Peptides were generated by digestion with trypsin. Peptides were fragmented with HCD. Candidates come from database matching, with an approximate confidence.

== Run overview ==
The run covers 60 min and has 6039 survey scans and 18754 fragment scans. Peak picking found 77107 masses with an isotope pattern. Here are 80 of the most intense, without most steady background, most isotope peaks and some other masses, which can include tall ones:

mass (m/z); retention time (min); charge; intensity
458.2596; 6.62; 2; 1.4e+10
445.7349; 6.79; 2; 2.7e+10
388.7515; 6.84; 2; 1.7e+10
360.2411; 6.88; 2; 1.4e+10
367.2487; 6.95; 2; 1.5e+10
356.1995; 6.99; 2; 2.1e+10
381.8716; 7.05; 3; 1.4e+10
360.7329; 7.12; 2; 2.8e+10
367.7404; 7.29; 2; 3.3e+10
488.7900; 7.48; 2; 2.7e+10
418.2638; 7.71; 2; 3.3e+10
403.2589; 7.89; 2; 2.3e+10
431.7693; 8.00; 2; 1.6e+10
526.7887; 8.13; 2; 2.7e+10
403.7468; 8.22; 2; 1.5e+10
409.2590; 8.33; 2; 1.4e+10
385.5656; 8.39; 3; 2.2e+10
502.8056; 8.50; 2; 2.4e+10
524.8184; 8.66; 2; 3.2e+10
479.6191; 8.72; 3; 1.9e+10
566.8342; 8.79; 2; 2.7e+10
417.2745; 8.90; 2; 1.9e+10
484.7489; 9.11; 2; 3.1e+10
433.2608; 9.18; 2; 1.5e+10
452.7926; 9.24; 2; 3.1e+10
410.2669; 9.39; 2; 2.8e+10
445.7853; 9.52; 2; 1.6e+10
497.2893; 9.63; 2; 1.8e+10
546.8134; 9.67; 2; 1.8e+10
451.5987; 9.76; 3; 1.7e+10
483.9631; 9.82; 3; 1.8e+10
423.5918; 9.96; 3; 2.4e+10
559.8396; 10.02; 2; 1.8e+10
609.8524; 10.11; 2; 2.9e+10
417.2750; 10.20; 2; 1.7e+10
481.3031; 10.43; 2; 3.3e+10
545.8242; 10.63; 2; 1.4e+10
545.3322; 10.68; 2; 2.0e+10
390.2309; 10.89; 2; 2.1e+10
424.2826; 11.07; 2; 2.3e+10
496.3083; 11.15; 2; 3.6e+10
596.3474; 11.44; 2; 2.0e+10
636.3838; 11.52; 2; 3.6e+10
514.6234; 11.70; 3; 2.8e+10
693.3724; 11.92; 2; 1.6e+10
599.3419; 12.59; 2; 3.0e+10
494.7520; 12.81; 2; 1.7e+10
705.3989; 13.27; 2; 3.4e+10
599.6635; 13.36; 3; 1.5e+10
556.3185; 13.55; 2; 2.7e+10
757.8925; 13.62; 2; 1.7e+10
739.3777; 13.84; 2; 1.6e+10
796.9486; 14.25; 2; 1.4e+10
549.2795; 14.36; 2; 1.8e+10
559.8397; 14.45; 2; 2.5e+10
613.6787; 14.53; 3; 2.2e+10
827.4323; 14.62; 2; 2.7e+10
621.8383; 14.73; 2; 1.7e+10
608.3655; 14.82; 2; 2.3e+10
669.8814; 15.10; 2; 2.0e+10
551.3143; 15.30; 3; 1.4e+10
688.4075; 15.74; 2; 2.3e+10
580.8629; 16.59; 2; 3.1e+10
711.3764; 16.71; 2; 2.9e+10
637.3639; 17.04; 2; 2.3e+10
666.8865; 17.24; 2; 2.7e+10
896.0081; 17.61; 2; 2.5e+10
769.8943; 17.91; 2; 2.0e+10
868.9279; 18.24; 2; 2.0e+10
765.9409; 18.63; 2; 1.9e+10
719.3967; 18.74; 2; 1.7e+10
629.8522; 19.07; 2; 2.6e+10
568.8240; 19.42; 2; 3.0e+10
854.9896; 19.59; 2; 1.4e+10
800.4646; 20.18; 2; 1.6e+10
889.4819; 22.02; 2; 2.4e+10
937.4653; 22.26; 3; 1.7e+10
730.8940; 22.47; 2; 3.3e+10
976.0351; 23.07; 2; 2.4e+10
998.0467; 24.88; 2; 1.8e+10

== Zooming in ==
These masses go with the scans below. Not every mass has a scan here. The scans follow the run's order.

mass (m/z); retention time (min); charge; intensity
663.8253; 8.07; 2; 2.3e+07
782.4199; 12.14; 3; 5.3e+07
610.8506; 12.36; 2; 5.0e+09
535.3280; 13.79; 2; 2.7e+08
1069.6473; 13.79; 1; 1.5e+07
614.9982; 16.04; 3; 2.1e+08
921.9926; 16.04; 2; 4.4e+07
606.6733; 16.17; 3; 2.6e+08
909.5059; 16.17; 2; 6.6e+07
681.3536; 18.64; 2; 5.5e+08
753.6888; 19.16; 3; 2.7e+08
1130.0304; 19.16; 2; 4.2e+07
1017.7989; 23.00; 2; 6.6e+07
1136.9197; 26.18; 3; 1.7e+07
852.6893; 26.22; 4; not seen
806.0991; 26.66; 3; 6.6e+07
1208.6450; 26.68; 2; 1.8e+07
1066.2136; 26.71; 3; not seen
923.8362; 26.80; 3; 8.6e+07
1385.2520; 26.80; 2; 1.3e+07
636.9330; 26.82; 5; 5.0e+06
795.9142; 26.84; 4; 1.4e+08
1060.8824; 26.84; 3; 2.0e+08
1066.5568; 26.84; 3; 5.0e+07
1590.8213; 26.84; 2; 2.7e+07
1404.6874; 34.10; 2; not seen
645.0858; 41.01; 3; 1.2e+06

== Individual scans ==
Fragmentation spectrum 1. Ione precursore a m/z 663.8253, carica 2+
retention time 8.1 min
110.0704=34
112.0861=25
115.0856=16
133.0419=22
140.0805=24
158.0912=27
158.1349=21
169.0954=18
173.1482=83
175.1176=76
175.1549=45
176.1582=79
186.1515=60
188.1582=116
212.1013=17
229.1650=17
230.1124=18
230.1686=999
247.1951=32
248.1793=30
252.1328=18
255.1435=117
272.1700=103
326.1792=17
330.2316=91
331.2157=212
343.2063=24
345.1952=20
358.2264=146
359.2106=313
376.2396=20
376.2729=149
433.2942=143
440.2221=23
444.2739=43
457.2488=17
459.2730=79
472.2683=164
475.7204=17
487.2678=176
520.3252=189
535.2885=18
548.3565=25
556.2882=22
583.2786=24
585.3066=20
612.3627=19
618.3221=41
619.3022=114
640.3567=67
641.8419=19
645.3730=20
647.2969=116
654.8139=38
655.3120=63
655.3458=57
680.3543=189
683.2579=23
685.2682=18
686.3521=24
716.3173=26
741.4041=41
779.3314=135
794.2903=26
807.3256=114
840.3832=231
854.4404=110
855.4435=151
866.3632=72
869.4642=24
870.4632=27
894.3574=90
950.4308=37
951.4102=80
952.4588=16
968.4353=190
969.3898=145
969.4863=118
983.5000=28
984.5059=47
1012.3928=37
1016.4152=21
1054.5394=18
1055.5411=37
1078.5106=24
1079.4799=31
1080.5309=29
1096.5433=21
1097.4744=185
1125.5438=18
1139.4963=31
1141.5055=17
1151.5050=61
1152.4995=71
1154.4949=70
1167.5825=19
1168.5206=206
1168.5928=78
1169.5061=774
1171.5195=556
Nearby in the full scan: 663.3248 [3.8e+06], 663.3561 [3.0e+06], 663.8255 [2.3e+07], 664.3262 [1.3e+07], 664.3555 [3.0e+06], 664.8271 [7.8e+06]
Likeliest peptide: (+229.16)-EQC(+57.02)C(+57.02)SGK(+229.16), probability 99%
Labelled peaks:
imm. C(cam)	133.0419
cleaved tag	230.1686
a1	331.2157
b1	359.2106
y1	376.2729
y2	433.2942
a2	459.2730
y6-H2O²⁺	475.7204
b2	487.2678
y3	520.3252
a3	619.3022
b3	647.2969
parent-H2O²⁺	654.8139
parent-NH3²⁺	655.3120
y4	680.3543
a4	779.3314
b4	807.3256
y5	840.3832
a5	866.3632
b5	894.3574
y6-H2O	950.4308
y6-NH3	951.4102
y6	968.4353

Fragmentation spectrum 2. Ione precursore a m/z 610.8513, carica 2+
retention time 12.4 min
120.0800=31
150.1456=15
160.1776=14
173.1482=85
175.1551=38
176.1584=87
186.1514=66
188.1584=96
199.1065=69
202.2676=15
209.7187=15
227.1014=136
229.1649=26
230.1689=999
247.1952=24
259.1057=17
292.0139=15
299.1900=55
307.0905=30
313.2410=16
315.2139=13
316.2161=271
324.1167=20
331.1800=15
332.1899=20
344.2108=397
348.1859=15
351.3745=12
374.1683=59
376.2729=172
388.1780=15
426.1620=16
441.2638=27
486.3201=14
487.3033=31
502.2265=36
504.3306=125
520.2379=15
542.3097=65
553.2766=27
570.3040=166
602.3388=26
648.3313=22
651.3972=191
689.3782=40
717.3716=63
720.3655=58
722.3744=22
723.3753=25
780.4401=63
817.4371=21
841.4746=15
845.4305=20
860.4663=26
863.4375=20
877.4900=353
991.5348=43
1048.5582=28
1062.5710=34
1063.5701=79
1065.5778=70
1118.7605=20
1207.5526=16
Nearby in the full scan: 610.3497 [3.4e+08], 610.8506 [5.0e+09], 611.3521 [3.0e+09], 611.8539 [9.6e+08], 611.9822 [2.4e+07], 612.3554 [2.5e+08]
Likeliest peptide: (+229.16)-GPQ(+0.98)GFQK(+229.16), probability 50%; alternatively (+229.16)-GPGQ(+0.98)FQK(+229.16), probability 35%; alternatively something unlisted, probability 15%
The order of two neighbouring residues is in doubt.
Labelled peaks (first sequence):
imm. F	120.0800
cleaved tag	230.1689
y1	376.2729
y2-H2O	486.3201
y2-NH3	487.3033
y2	504.3306
a4	542.3097
b4-NH3	553.2766
b4	570.3040
parent-NH3²⁺	602.3388
y3	651.3972
a5	689.3782
b5	717.3716
a6	817.4371
b6	845.4305

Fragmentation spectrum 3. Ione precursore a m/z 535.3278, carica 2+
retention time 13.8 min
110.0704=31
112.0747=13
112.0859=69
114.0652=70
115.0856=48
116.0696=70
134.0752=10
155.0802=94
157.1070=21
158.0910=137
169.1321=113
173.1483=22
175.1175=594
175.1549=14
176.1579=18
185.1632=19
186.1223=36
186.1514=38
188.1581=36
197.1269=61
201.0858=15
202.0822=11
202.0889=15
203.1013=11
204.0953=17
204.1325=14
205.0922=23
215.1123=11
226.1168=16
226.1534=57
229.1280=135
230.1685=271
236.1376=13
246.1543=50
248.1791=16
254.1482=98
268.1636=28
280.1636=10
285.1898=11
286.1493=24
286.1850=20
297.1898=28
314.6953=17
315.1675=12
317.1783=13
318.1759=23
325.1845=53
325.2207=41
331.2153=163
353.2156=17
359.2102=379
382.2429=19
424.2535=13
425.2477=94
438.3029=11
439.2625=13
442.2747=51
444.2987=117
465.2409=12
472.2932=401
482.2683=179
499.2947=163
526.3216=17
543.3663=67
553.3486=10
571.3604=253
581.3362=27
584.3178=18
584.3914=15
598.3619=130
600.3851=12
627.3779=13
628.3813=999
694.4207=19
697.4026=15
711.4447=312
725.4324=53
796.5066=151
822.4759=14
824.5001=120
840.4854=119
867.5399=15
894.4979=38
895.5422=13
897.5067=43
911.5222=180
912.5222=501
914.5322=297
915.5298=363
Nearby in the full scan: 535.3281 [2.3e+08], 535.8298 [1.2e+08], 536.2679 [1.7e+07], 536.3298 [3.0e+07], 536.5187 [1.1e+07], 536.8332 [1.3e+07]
Likeliest peptide: (+229.16)-ELVGPVAR, probability 99%
Labelled peaks:
imm. R-NH3	112.0859
internal GP	155.0802
y1-H2O	157.1070
y1-NH3	158.0910
internal PV-CO	169.1321
y1	175.1175
internal PV	197.1269
y2-NH3	229.1280
cleaved tag	230.1685
y2	246.1543
internal VGP	254.1482
internal PVA	268.1636
internal GPVA	325.1845
a1	331.2153
internal VGPV	353.2156
b1	359.2102
y4-NH3	425.2477
y4	442.2747
a2	444.2987
b2	472.2932
y5-NH3	482.2683
y5	499.2947
parent-H2O²⁺	526.3216
a3	543.3663
b3-H2O	553.3486
b3	571.3604
y6-NH3	581.3362
y6	598.3619
a4	600.3851
b4	628.3813
y7-NH3	694.4207
y7	711.4447
b5	725.4324
a6	796.5066
b6	824.5001
a7	867.5399
b7	895.5422

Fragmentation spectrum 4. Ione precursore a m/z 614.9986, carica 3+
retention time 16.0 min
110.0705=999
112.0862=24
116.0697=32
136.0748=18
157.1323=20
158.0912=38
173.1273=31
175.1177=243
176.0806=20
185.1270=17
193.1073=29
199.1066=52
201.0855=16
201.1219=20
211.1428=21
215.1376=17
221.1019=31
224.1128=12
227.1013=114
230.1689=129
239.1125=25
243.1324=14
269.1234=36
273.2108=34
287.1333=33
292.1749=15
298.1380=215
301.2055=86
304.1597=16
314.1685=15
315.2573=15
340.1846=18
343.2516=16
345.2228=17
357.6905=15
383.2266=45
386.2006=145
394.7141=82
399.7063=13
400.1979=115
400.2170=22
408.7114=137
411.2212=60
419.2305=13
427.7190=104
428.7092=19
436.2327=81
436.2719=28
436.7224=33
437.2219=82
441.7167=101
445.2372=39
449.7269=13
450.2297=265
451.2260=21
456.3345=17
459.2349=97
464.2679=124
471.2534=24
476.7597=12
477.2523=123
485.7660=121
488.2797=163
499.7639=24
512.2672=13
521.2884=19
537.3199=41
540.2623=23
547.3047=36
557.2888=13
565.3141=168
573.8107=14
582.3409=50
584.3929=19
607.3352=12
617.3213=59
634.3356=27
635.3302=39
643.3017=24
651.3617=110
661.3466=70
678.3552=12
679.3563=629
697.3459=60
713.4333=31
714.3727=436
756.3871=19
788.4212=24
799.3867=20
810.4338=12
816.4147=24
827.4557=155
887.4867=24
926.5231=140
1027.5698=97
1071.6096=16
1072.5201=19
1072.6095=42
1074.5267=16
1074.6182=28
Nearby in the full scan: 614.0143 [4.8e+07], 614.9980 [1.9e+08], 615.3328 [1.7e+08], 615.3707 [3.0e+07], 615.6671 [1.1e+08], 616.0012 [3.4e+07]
Likeliest peptide: (+229.16)-AYTNHTVLPEALER, probability 99%
Labelled peaks:
imm. H	110.0705
imm. R-NH3	112.0862
imm. Y	136.0748
internal AL-CO	157.1323
y1-NH3	158.0912
internal TV-CO	173.1273
y1	175.1177
internal AL	185.1270
internal PE-CO	199.1066
internal EA	201.0855
internal TV	201.1219
internal LP	211.1428
internal LE-CO	215.1376
internal HT-H2O	221.1019
internal PE	227.1013
cleaved tag	230.1689
internal HT	239.1125
internal LE	243.1324
a1	273.2108
y2-NH3	287.1333
internal PEA	298.1380
b1	301.2055
y2	304.1597
internal EAL	314.1685
internal LPE	340.1846
y6²⁺	357.6905
b5-H2O²⁺	399.7063
b5-NH3²⁺	400.1979
y3-NH3	400.2170
b5²⁺	408.7114
internal LPEA	411.2212
a2	436.2719
b6-H2O²⁺	450.2297
b6²⁺	459.2349
b2	464.2679
y4-NH3	471.2534
y4	488.2797
b7-H2O²⁺	499.7639
a3	537.3199
internal PEALE	540.2623
b3-H2O	547.3047
b3	565.3141
y10-H2O²⁺	573.8107
y5	617.3213
a4	651.3617
b4-H2O	661.3466
b10²⁺	678.3552
b4	679.3563
y6-NH3	697.3459
y6	714.3727
a5	788.4212
b5-NH3	799.3867
y7-NH3	810.4338
b5	816.4147
y7	827.4557
y8	926.5231
y9	1027.5698

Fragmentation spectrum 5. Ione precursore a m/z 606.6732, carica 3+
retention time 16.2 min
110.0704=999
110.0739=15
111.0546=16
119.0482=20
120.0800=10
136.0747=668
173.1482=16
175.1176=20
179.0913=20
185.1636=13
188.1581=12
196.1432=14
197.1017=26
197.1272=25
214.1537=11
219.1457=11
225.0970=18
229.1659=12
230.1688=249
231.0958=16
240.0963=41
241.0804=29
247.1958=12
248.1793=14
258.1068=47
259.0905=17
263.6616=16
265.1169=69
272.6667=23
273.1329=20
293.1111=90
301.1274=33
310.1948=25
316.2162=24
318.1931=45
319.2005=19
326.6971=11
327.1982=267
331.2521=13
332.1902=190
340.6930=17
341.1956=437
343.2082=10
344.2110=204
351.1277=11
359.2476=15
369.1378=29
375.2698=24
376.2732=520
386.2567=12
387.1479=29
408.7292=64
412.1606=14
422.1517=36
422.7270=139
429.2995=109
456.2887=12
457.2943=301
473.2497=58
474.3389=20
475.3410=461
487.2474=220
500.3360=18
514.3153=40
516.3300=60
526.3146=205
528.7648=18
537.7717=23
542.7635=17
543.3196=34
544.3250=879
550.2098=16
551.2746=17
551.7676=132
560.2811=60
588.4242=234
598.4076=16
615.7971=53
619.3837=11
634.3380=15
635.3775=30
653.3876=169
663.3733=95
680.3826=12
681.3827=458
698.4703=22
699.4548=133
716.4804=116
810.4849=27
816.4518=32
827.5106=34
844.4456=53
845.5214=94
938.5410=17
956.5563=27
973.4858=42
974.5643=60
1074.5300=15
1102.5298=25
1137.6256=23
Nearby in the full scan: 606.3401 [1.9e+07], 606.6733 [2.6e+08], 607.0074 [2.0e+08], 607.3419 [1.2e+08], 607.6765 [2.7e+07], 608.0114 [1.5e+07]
Likeliest peptide: (+229.16)-NISHYEEQLVK(+229.16), probability 99%
Labelled peaks:
imm. H	110.0704
imm. Y	136.0747
internal SH-CO	197.1017
internal SH	225.0970
cleaved tag	230.1688
internal EE-CO	231.0958
internal EQ-H2O	240.0963
internal EE-H2O	241.0804
internal EQ	258.1068
internal EE	259.0905
internal YE-CO	265.1169
internal HY-CO	273.1329
internal YE	293.1111
internal HY	301.1274
a1	316.2162
b4-H2O²⁺	332.1902
b4²⁺	341.1956
b1	344.2110
y1-NH3	359.2476
internal EEQ-H2O	369.1378
y1	376.2732
internal EEQ	387.1479
internal YEE	422.1517
b5²⁺	422.7270
a2	429.2995
b2	457.2943
y2	475.3410
b6²⁺	487.2474
a3	516.3300
b3-H2O	526.3146
b7-H2O²⁺	542.7635
b3	544.3250
internal YEEQ	550.2098
b7²⁺	551.7676
y3	588.4242
b8²⁺	615.7971
a4	653.3876
b4-H2O	663.3733
b4	681.3827
y4-H2O	698.4703
y4-NH3	699.4548
y4	716.4804
a5	816.4518
y5-H2O	827.5106
b5	844.4456
y5	845.5214
y6-H2O	956.5563
b6	973.4858
y6	974.5643
a7	1074.5300
b7	1102.5298
y7	1137.6256

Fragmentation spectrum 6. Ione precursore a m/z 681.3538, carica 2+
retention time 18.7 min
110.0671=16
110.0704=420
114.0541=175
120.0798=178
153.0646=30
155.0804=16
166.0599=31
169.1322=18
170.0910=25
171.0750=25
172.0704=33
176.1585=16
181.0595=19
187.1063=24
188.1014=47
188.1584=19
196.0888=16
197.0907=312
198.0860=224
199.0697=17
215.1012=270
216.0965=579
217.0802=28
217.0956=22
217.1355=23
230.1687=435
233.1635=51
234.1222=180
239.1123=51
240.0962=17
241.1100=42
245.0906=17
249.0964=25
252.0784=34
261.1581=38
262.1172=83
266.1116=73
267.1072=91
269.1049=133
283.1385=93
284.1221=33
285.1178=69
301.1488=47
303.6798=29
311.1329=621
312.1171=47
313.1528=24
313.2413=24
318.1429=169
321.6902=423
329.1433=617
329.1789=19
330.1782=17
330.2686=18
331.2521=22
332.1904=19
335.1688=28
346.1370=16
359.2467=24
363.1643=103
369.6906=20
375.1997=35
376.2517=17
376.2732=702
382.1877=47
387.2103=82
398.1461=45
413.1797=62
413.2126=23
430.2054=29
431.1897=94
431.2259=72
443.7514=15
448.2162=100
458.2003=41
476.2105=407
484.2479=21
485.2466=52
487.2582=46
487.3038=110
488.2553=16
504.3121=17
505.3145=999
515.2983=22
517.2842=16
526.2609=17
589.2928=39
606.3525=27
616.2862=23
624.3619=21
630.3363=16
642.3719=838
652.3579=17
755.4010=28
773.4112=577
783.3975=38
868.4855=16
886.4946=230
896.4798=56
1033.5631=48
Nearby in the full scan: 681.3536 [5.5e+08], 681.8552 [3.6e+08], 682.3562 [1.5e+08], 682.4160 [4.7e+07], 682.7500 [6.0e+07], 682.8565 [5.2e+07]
Likeliest peptide: (+42.01)-ATNFLMHEK(+229.16), probability 99%
Labelled peaks:
imm. H	110.0704
b1	114.0541
imm. F	120.0798
a2	187.1063
internal TN-CO	188.1014
b2-H2O	197.0907
internal TN-H2O	198.0860
b2	215.1012
internal TN	216.0965
cleaved tag	230.1687
internal FL-CO	233.1635
internal NF-CO	234.1222
internal HE-CO	239.1123
internal MH-CO	241.1100
internal HE-H2O	249.0964
internal FL	261.1581
internal NF	262.1172
internal HE	267.1072
internal MH	269.1049
a3	301.1488
b3-H2O	311.1329
b3-NH3	312.1171
b3	329.1433
y1-NH3	359.2467
internal TNF	363.1643
internal NFL	375.1997
y1	376.2732
internal LMH	382.1877
y4²⁺	387.2103
internal MHE	398.1461
y5²⁺	443.7514
a4	448.2162
b4-H2O	458.2003
b4	476.2105
y2-H2O	487.3038
y2	505.3145
y6²⁺	517.2842
b5	589.2928
y3-H2O	624.3619
y3	642.3719
y4-H2O	755.4010
y4	773.4112
y5-H2O	868.4855
y5	886.4946
y6	1033.5631

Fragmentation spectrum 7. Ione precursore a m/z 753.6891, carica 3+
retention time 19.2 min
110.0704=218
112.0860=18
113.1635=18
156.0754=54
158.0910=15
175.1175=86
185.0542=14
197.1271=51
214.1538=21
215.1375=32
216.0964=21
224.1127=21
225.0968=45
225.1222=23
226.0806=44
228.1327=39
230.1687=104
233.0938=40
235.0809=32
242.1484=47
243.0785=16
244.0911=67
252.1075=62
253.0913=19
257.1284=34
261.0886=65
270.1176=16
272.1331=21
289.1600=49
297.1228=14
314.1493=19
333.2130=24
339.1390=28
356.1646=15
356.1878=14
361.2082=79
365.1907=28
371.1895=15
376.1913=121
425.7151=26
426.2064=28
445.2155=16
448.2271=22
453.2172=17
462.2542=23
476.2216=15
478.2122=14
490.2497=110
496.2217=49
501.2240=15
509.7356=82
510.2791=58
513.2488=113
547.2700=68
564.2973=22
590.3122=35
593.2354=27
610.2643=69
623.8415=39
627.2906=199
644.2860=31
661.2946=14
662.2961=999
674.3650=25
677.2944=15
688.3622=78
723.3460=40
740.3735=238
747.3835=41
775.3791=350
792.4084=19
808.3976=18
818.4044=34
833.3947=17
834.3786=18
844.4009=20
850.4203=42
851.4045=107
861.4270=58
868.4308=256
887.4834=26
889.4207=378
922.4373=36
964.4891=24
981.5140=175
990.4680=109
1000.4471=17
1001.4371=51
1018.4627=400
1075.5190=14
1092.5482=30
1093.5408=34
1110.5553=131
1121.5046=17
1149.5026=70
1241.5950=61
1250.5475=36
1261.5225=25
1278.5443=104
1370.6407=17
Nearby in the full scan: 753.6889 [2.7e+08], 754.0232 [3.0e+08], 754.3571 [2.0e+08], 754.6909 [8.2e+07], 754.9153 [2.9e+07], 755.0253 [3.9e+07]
Likeliest peptide: (+229.16)-MEGDLNEMEIQLNHSNR, probability 99%
Labelled peaks:
imm. H	110.0704
imm. R-NH3	112.0860
y1-NH3	158.0910
y1	175.1175
internal IQ-CO	214.1538
internal NE-CO	216.0964
internal NH-CO	224.1127
internal HS	225.0968
internal NE-H2O	226.0806
internal LN	228.1327
cleaved tag	230.1687
internal EM-CO	233.0938
internal IQ	242.1484
internal EM-H2O	243.0785
internal NE	244.0911
internal NH	252.1075
y4²⁺	257.1284
internal EM	261.0886
y2-NH3	272.1331
y2	289.1600
y5²⁺	314.1493
a1	333.2130
internal NHS	339.1390
internal QLN	356.1878
b1	361.2082
internal LNH	365.1907
internal EIQ	371.1895
y3	376.1913
y7-H2O²⁺	425.7151
y7-NH3²⁺	426.2064
a2	462.2542
b2	490.2497
y4-NH3	496.2217
y4	513.2488
b3	547.2700
y5-NH3	610.2643
y5	627.2906
b4-H2O	644.2860
b4	662.2961
y6-NH3	723.3460
y6	740.3735
a5	747.3835
b5	775.3791
y7-H2O	850.4203
y7-NH3	851.4045
a6	861.4270
y7	868.4308
b6	889.4207
y8-NH3	964.4891
y8	981.5140
a7	990.4680
b7-H2O	1000.4471
b7-NH3	1001.4371
b7	1018.4627
y9-H2O	1092.5482
y9	1110.5553
a8	1121.5046
b8	1149.5026
y10	1241.5950
a9	1250.5475
b9-NH3	1261.5225
b9	1278.5443
y11	1370.6407

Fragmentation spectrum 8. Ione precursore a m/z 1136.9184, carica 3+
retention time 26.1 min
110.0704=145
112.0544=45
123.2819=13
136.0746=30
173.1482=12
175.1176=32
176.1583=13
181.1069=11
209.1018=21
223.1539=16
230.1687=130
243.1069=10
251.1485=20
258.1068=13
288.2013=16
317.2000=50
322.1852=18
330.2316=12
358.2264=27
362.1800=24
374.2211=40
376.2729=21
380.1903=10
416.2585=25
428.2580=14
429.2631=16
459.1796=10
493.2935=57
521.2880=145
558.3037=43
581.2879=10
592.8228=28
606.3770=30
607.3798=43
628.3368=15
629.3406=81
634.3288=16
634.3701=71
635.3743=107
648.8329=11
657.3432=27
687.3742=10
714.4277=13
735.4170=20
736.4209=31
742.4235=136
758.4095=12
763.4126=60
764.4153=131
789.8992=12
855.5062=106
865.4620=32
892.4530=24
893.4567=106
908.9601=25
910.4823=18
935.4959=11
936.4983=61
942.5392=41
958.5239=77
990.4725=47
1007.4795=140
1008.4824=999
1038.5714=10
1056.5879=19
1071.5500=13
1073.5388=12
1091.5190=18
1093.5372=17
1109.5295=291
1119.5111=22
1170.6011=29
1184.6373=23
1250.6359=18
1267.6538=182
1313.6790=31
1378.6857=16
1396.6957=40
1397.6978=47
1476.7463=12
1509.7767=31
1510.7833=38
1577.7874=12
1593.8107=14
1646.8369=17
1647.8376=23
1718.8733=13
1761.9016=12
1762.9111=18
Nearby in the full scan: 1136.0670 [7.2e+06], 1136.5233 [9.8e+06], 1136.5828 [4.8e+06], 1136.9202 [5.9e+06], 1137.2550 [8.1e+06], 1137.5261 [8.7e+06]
Likeliest peptide: (+229.16)-QAEAILSNQEYTLAHLEPPDSLAAAEAGIR via the M+1 peak, probability 99%
Labelled peaks:
imm. H	110.0704
imm. Y	136.0746
y1	175.1176
cleaved tag	230.1687
internal EAG	258.1068
y2	288.2013
internal LAH	322.1852
a1	330.2316
b1	358.2264
internal HLE-H2O	362.1800
internal HLE	380.1903
y4	416.2585
b2	429.2631
internal SNQE	459.1796
b3	558.3037
internal PPDSLA	581.2879
b4	629.3406
y13²⁺	634.3288
y7	687.3742
a5	714.4277
b5	742.4235
y8	758.4095
b6	855.5062
b7	942.5392
y10	958.5239
b8-H2O	1038.5714
b8	1056.5879
y12	1170.6011
b9	1184.6373
y13-NH3	1250.6359
y13	1267.6538
b10	1313.6790
y14-H2O	1378.6857
y14	1396.6957
y14+i	1397.6978
b11	1476.7463
y15	1509.7767
y15+i	1510.7833
b12	1577.7874
y16	1646.8369
y16+i	1647.8376
b14	1761.9016
b14+i	1762.9111

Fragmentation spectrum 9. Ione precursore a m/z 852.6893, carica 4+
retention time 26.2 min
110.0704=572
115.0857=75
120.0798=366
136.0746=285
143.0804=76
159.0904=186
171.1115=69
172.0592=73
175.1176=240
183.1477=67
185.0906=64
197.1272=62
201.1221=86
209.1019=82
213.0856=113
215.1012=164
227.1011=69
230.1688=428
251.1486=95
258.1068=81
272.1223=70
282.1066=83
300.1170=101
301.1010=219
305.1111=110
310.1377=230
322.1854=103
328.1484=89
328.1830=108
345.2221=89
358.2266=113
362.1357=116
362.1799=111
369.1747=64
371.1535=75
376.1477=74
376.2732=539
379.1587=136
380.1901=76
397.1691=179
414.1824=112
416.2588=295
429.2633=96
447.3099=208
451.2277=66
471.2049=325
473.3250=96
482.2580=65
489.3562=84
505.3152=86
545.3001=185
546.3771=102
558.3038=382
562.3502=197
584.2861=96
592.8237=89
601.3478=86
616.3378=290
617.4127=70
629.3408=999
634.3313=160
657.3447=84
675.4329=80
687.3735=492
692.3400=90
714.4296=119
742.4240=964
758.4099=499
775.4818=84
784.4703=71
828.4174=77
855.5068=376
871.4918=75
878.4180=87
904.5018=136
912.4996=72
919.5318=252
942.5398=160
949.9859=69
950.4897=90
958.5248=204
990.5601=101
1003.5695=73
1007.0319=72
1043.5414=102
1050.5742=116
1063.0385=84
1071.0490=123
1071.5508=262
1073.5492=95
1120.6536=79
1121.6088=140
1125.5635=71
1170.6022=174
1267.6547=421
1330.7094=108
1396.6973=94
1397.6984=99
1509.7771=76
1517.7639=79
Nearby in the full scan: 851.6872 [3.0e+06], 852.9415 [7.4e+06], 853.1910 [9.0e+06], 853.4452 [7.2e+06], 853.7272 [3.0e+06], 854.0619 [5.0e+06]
Likeliest peptide: (+229.16)-QAEAILSNQEYTLAHLEPPDSLAAAEAGIR, probability 99%
Labelled peaks:
imm. H	110.0704
internal AA-CO	115.0857
imm. Y	136.0746
internal AA	143.0804
internal GI	171.1115
y1	175.1176
internal PD-CO	185.0906
internal LS	201.1221
internal AH	209.1019
internal PD	213.0856
internal EP	227.1011
cleaved tag	230.1688
internal HL	251.1486
internal QE	258.1068
internal AEA	272.1223
internal PDS-H2O	282.1066
internal PDS	300.1170
internal PPD	310.1377
internal LAH	322.1854
y3	345.2221
b1	358.2266
internal HLE-H2O	362.1799
internal HLE	380.1901
internal PPDS	397.1691
y4	416.2588
b2	429.2633
internal AHLE	451.2277
y5	545.3001
b3	558.3038
a4	601.3478
y6	616.3378
b4	629.3408
y13²⁺	634.3313
y7	687.3735
a5	714.4296
b5	742.4240
y8	758.4099
b6	855.5068
y9	871.4918
b7	942.5398
b15²⁺	949.9859
b15²⁺+i	950.4897
y10	958.5248
b17²⁺	1071.0490
b17²⁺+i	1071.5508
y11	1073.5492
y12	1170.6022
y13	1267.6547
y14	1396.6973
y14+i	1397.6984
y15	1509.7771

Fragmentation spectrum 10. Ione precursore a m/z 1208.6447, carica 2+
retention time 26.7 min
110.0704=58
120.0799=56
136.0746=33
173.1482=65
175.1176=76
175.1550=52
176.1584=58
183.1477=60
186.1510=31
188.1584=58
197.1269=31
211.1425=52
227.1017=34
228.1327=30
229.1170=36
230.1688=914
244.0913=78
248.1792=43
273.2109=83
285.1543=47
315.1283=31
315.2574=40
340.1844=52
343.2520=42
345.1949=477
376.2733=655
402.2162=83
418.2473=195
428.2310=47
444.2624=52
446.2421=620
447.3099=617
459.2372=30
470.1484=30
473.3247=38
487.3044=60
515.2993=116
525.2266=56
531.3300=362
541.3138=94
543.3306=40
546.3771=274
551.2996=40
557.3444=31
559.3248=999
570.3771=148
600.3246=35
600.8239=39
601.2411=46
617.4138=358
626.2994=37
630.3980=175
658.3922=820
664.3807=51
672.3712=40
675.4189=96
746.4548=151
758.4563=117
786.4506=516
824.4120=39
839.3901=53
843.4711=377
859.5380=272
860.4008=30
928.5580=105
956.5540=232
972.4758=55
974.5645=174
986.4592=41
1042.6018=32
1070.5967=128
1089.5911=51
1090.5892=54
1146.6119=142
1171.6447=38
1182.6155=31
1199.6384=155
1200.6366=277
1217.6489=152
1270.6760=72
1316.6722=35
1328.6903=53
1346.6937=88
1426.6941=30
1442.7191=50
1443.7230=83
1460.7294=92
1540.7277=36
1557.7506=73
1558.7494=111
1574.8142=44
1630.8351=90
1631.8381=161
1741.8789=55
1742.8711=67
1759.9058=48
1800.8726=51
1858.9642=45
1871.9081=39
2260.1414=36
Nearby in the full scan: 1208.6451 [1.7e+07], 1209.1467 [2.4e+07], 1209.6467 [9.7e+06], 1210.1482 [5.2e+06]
Likeliest peptide: (+229.16)-DTLVQGLNEAGDDLEAVAK(+229.16), probability 99%
Labelled peaks:
internal VQ	228.1327
internal DL	229.1170
cleaved tag	230.1688
internal NE	244.0913
internal VQG	285.1543
internal NEA	315.1283
b1	345.1949
y1	376.2733
a2	418.2473
b2-H2O	428.2310
b2	446.2421
y2	447.3099
a3	531.3300
b3-H2O	541.3138
y3	546.3771
b3	559.3248
y10-H2O²⁺	600.3246
y10-H2O²⁺+i	600.8239
y4	617.4138
a4	630.3980
b4	658.3922
y5	746.4548
a5	758.4563
b5	786.4506
b6	843.4711
y6	859.5380
a7	928.5580
b7	956.5540
y7	974.5645
a8	1042.6018
b8	1070.5967
y8	1089.5911
y8+i	1090.5892
y9	1146.6119
a9	1171.6447
b9-NH3	1182.6155
b9	1199.6384
y10	1217.6489
b10	1270.6760
y11-H2O	1328.6903
y11	1346.6937
b12	1442.7191
b12+i	1443.7230
y12	1460.7294
b13-NH3	1540.7277
b13	1557.7506
b13+i	1558.7494
y14	1630.8351
y14+i	1631.8381
y15-NH3	1741.8789
y15-NH3+i	1742.8711

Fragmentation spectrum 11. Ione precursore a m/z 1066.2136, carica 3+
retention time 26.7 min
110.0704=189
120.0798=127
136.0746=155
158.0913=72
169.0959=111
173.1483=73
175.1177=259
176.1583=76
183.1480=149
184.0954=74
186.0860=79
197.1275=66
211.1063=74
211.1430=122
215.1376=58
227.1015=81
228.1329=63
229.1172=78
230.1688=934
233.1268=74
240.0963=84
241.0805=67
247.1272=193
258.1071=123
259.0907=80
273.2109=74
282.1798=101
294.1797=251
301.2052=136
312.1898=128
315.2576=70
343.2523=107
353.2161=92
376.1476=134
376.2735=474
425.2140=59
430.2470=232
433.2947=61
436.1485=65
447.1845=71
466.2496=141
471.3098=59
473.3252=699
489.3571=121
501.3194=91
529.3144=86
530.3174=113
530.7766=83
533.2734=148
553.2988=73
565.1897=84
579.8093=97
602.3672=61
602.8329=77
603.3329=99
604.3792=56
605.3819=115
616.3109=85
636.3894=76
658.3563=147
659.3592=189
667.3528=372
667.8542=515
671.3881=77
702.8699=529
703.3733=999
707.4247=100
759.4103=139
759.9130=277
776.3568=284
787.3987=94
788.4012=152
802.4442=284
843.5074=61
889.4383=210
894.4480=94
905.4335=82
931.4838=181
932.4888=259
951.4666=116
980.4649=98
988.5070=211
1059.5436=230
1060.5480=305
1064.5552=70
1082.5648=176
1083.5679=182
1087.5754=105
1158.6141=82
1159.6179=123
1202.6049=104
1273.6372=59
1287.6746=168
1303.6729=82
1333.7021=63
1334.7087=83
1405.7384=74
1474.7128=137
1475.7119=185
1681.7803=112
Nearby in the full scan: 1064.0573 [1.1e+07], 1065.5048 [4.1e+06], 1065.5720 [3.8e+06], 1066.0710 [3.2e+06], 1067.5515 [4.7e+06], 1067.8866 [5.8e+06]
Likeliest peptide: (+229.16)-TSDQDLVVDAGQPLTM(+15.99)VVPYDAYPK(+229.16), probability 99%
Labelled peaks:
imm. Y	136.0746
cleaved tag	230.1688
internal PLT-H2O	294.1797
internal PLT	312.1898
internal PYD	376.1476
y1	376.2735
internal PYDA	447.1845
y2	473.3252
b3	533.2734
y3	636.3894
y4	707.4247
b5	776.3568
b6	889.4383
b7	988.5070
parent-NH3³⁺	1060.5480
y7-H2O	1064.5552
y7	1082.5648
y7+i	1083.5679
b8	1087.5754
b9	1202.6049
b10	1273.6372

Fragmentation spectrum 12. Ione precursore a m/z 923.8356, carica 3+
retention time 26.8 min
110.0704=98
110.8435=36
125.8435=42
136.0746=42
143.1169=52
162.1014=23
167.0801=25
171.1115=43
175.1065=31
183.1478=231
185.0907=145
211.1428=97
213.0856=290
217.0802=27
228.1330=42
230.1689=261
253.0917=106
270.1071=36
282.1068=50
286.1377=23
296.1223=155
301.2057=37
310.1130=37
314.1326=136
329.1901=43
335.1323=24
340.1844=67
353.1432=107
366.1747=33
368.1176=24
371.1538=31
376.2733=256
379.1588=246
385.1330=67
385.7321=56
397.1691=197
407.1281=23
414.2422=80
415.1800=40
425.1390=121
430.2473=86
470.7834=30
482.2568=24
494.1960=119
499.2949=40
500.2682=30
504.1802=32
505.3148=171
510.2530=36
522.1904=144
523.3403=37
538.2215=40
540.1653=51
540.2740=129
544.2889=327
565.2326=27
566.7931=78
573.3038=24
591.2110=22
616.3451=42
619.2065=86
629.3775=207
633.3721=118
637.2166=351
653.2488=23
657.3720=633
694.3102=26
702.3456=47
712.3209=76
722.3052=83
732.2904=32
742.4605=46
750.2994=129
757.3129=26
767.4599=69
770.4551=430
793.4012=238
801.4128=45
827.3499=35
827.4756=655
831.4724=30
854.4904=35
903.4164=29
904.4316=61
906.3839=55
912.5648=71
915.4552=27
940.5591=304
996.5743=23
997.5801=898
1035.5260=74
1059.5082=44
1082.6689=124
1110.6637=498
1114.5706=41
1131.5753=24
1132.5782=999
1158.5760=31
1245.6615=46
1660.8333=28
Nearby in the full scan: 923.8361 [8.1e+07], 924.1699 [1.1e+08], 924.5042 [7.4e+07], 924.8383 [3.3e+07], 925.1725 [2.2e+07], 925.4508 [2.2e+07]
Likeliest peptide: (+229.16)-AENIIGLGLPDTTIPIEC(+57.02)QEK(+229.16), probability 99%
Labelled peaks:
internal IG-CO	143.1169
internal IG	171.1115
internal LP-CO	183.1478
internal PD-CO	185.0907
internal LP	211.1428
internal PD	213.0856
internal DT	217.0802
internal NI	228.1330
cleaved tag	230.1689
internal PDT-H2O	296.1223
b1	301.2057
internal PDT	314.1326
internal PIE	340.1844
y1	376.2733
internal PDTT	415.1800
b2	430.2473
y2	505.3148
b3	544.2889
y7²⁺	566.7931
y3-NH3	616.3451
a4	629.3775
y3	633.3721
b4	657.3720
a5	742.4605
internal PIEC(+57.02)QE	757.3129
b5	770.4551
y4	793.4012
b6	827.4756
y5-H2O	904.4316
a7	912.5648
b7	940.5591
b8	997.5801
y6	1035.5260
a9	1082.6689
b9	1110.6637
y7-H2O	1114.5706
y7	1132.5782
y8	1245.6615

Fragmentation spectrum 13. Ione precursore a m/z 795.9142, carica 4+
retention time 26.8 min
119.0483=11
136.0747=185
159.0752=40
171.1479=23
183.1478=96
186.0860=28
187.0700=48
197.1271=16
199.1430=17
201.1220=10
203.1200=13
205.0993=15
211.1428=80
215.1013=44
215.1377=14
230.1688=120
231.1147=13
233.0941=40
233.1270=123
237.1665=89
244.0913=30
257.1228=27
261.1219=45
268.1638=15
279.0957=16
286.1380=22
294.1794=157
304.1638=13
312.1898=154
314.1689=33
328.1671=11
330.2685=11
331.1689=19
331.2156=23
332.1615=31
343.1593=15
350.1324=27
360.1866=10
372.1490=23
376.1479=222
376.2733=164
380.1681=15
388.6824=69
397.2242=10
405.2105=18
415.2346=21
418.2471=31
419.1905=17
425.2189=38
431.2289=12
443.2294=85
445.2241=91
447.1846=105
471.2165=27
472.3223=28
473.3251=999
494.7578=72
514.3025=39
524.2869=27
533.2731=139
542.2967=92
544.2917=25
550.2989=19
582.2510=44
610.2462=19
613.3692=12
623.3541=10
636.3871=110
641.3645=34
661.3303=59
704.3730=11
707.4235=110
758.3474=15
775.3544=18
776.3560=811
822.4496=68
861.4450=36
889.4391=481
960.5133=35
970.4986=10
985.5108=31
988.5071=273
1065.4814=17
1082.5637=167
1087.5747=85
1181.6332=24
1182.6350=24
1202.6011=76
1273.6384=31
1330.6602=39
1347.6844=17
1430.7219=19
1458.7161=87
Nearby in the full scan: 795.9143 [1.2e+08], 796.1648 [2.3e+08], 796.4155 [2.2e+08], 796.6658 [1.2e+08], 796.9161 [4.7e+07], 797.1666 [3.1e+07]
Relative to scan 11, this peptide measures about 15.99 Da lighter. The peaks in common include that scan's b8, b9, b10, y1, y2, y3, y4 and y7.
Likeliest peptide: (+229.16)-TSDQDLVVDAGQPLTMVVPYDAYPK(+229.16), probability 99%
Labelled peaks:
imm. Y	136.0747
internal DA-CO	159.0752
internal VV-CO	171.1479
internal PL-CO	183.1478
internal GQ	186.0860
internal DA	187.0700
internal VP	197.1271
internal VV	199.1430
internal MV-CO	203.1200
internal TM-CO	205.0993
internal PL	211.1428
internal VD	215.1013
internal LT	215.1377
cleaved tag	230.1688
internal MV	231.1147
internal TM	233.0941
internal PY-CO	233.1270
y2²⁺	237.1665
internal DQ	244.0913
internal AGQ	257.1228
internal PY	261.1219
internal YD	279.0957
internal VDA	286.1380
internal PLT-H2O	294.1794
internal PLT	312.1898
internal VVD	314.1689
b1	331.2156
internal TMV	332.1615
internal VDAG	343.1593
internal YDA	350.1324
internal VPY	360.1866
internal DAGQ	372.1490
internal PYD	376.1479
y1	376.2733
b2	418.2471
internal TMVV	431.2289
internal PLTM	443.2294
internal PYDA	447.1846
y2	473.3251
b3	533.2731
internal PLTMV	542.2967
internal PYDAY	610.2462
y3	636.3871
internal PLTMVV	641.3645
b4	661.3303
y4	707.4235
b5-H2O	758.3474
b5	776.3560
y5	822.4496
a6	861.4450
b6	889.4391
a7	960.5133
b7-H2O	970.4986
y6	985.5108
b7	988.5071
y7	1082.5637
b8	1087.5747
y8	1181.6332
y8+i	1182.6350
b9	1202.6011
b10	1273.6384
b11	1330.6602
a12	1430.7219
b12	1458.7161

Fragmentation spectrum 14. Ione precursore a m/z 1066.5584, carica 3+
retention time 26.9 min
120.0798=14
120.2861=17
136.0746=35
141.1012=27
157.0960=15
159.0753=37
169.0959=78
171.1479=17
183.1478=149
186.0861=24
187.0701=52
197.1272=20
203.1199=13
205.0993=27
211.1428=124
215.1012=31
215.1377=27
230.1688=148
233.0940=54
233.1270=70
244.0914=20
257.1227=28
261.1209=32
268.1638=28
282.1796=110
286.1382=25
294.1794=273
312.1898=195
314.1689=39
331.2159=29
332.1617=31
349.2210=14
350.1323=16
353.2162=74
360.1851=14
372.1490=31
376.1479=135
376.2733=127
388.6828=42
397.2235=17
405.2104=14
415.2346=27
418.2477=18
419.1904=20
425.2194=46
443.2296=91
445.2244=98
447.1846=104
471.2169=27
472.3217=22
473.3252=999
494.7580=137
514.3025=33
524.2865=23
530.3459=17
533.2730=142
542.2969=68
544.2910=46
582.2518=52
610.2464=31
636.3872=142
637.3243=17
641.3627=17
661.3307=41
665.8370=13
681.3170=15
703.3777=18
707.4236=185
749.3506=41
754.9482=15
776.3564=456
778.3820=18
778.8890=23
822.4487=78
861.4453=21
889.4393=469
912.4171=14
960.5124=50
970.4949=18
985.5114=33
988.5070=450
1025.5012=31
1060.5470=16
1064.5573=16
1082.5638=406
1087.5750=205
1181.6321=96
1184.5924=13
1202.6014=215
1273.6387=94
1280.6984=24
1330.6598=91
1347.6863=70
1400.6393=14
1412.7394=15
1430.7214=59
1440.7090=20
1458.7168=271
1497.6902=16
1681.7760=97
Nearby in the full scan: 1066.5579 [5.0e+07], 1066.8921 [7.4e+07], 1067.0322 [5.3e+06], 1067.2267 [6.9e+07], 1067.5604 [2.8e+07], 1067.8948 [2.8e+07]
Likeliest peptide: (+229.16)-TSDQDLVVDAGQPLTM(+15.99)VVPYDAYPK(+229.16) via the M+1 peak, probability 85%; alternatively something unlisted, probability 15%
Labelled peaks:
imm. Y	136.0746
internal DA-CO	159.0753
internal PL-CO	183.1478
internal GQ	186.0861
internal DA	187.0701
internal VP	197.1272
internal PL	211.1428
internal VD	215.1012
internal LT	215.1377
cleaved tag	230.1688
internal PY-CO	233.1270
internal DQ	244.0914
internal AGQ	257.1227
internal PY	261.1209
internal VDA	286.1382
internal PLT-H2O	294.1794
internal PLT	312.1898
internal VVD	314.1689
b1	331.2159
internal YDA	350.1323
internal DAGQ	372.1490
internal PYD	376.1479
y1	376.2733
b2	418.2477
internal M(+15.99)VVP	443.2296
internal PYDA	447.1846
y2	473.3252
b3	533.2730
internal PYDAY	610.2464
y3	636.3872
b4	661.3307
y4	707.4236
b5	776.3564
y5	822.4487
y13-NH3²⁺	861.4453
b6	889.4393
a7	960.5124
b7-H2O	970.4949
y6	985.5114
b7	988.5070
parent-NH3³⁺	1060.5470
y7-H2O	1064.5573
y7	1082.5638
b8	1087.5750
y8	1181.6321
b9-H2O	1184.5924
b9	1202.6014
b10	1273.6387
y9	1280.6984
b11	1330.6598
a12	1430.7214
b12-H2O	1440.7090
b12	1458.7168

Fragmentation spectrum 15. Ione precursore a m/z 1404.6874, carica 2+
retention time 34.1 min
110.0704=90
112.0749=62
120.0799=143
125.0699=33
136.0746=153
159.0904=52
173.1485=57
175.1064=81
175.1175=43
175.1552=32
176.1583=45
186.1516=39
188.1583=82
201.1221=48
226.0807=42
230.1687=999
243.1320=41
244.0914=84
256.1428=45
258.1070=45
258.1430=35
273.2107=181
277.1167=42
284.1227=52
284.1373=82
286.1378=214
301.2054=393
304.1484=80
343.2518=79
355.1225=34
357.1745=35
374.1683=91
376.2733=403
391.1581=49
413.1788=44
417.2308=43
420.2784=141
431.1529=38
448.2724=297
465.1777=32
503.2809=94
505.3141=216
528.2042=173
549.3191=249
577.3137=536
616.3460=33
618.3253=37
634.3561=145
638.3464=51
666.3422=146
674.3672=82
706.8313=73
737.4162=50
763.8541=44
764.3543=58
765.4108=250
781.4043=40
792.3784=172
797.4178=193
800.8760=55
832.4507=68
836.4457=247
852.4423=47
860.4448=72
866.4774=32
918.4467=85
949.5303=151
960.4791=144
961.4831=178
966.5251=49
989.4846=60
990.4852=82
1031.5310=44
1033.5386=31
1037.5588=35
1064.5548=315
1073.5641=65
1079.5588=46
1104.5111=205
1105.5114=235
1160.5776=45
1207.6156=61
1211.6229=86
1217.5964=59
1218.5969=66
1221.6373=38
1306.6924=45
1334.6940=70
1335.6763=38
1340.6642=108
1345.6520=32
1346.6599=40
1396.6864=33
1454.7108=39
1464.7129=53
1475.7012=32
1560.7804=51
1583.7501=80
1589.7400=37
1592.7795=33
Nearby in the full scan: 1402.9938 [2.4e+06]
Likeliest peptide: (+229.16)-AFEPWEDIQENFLYYEEK(+229.16), probability 99%
Labelled peaks:
imm. F	120.0799
imm. Y	136.0746
imm. W	159.0904
cleaved tag	230.1687
a1	273.2107
b1	301.2054
internal DIQ	357.1745
internal FEP	374.1683
y1	376.2733
internal ENF	391.1581
internal EPW	413.1788
a2	420.2784
internal WED	431.1529
b2	448.2724
y2	505.3141
internal PWED	528.2042
a3	549.3191
b3	577.3137
y3-H2O	616.3460
y3	634.3561
b4	674.3672
y4	797.4178
a5	832.4507
b5	860.4448
y5	960.4791
b6	989.4846
y6	1073.5641
b7	1104.5111
b7+i	1105.5114
b8	1217.5964
b8+i	1218.5969
b9	1345.6520
b9+i	1346.6599

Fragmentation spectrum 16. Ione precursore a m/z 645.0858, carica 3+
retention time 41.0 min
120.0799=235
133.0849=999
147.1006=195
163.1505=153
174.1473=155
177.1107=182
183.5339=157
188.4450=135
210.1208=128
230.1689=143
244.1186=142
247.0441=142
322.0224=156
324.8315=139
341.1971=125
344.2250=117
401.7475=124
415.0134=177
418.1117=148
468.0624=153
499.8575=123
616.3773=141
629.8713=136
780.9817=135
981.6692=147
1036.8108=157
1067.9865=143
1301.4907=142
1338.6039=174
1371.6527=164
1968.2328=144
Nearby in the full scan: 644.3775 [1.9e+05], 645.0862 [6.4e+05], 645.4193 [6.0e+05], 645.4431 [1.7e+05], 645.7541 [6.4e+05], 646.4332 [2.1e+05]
Likeliest peptide: (+229.16)-AK(+229.16)LPLGLLLHPFR, probability 35%; alternatively something unlisted, probability 65%
Labelled peaks:
imm. F	120.0799
y3²⁺	210.1208
cleaved tag	230.1689
b5	981.6692

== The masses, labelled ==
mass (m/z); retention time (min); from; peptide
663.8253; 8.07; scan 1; (+229.16)-EQC(+57.02)C(+57.02)SGK(+229.16)
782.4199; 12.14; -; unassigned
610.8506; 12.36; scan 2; (+229.16)-GPQ(+0.98)GFQK(+229.16) (uncertain)
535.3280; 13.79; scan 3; (+229.16)-ELVGPVAR
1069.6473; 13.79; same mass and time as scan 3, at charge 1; (+229.16)-ELVGPVAR
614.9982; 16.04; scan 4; (+229.16)-AYTNHTVLPEALER
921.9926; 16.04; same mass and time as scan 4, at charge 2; (+229.16)-AYTNHTVLPEALER
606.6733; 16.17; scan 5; (+229.16)-NISHYEEQLVK(+229.16)
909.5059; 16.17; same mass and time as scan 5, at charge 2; (+229.16)-NISHYEEQLVK(+229.16)
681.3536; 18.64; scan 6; (+42.01)-ATNFLMHEK(+229.16)
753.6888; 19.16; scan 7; (+229.16)-MEGDLNEMEIQLNHSNR
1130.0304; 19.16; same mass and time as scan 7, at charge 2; (+229.16)-MEGDLNEMEIQLNHSNR
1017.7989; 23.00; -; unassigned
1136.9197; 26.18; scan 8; (+229.16)-QAEAILSNQEYTLAHLEPPDSLAAAEAGIR via the M+1 peak
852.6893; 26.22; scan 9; (+229.16)-QAEAILSNQEYTLAHLEPPDSLAAAEAGIR
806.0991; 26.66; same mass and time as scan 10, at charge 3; (+229.16)-DTLVQGLNEAGDDLEAVAK(+229.16)
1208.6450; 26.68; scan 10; (+229.16)-DTLVQGLNEAGDDLEAVAK(+229.16)
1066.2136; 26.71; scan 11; (+229.16)-TSDQDLVVDAGQPLTM(+15.99)VVPYDAYPK(+229.16)
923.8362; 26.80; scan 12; (+229.16)-AENIIGLGLPDTTIPIEC(+57.02)QEK(+229.16)
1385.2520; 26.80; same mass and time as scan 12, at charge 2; (+229.16)-AENIIGLGLPDTTIPIEC(+57.02)QEK(+229.16)
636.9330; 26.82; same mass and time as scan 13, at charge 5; (+229.16)-TSDQDLVVDAGQPLTMVVPYDAYPK(+229.16)
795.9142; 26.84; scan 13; (+229.16)-TSDQDLVVDAGQPLTMVVPYDAYPK(+229.16)
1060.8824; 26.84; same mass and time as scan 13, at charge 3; (+229.16)-TSDQDLVVDAGQPLTMVVPYDAYPK(+229.16)
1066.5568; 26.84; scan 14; (+229.16)-TSDQDLVVDAGQPLTM(+15.99)VVPYDAYPK(+229.16) via the M+1 peak
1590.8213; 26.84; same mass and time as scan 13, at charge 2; (+229.16)-TSDQDLVVDAGQPLTMVVPYDAYPK(+229.16)
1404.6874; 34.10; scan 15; (+229.16)-AFEPWEDIQENFLYYEEK(+229.16)
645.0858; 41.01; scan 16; (+229.16)-AK(+229.16)LPLGLLLHPFR (only a guess)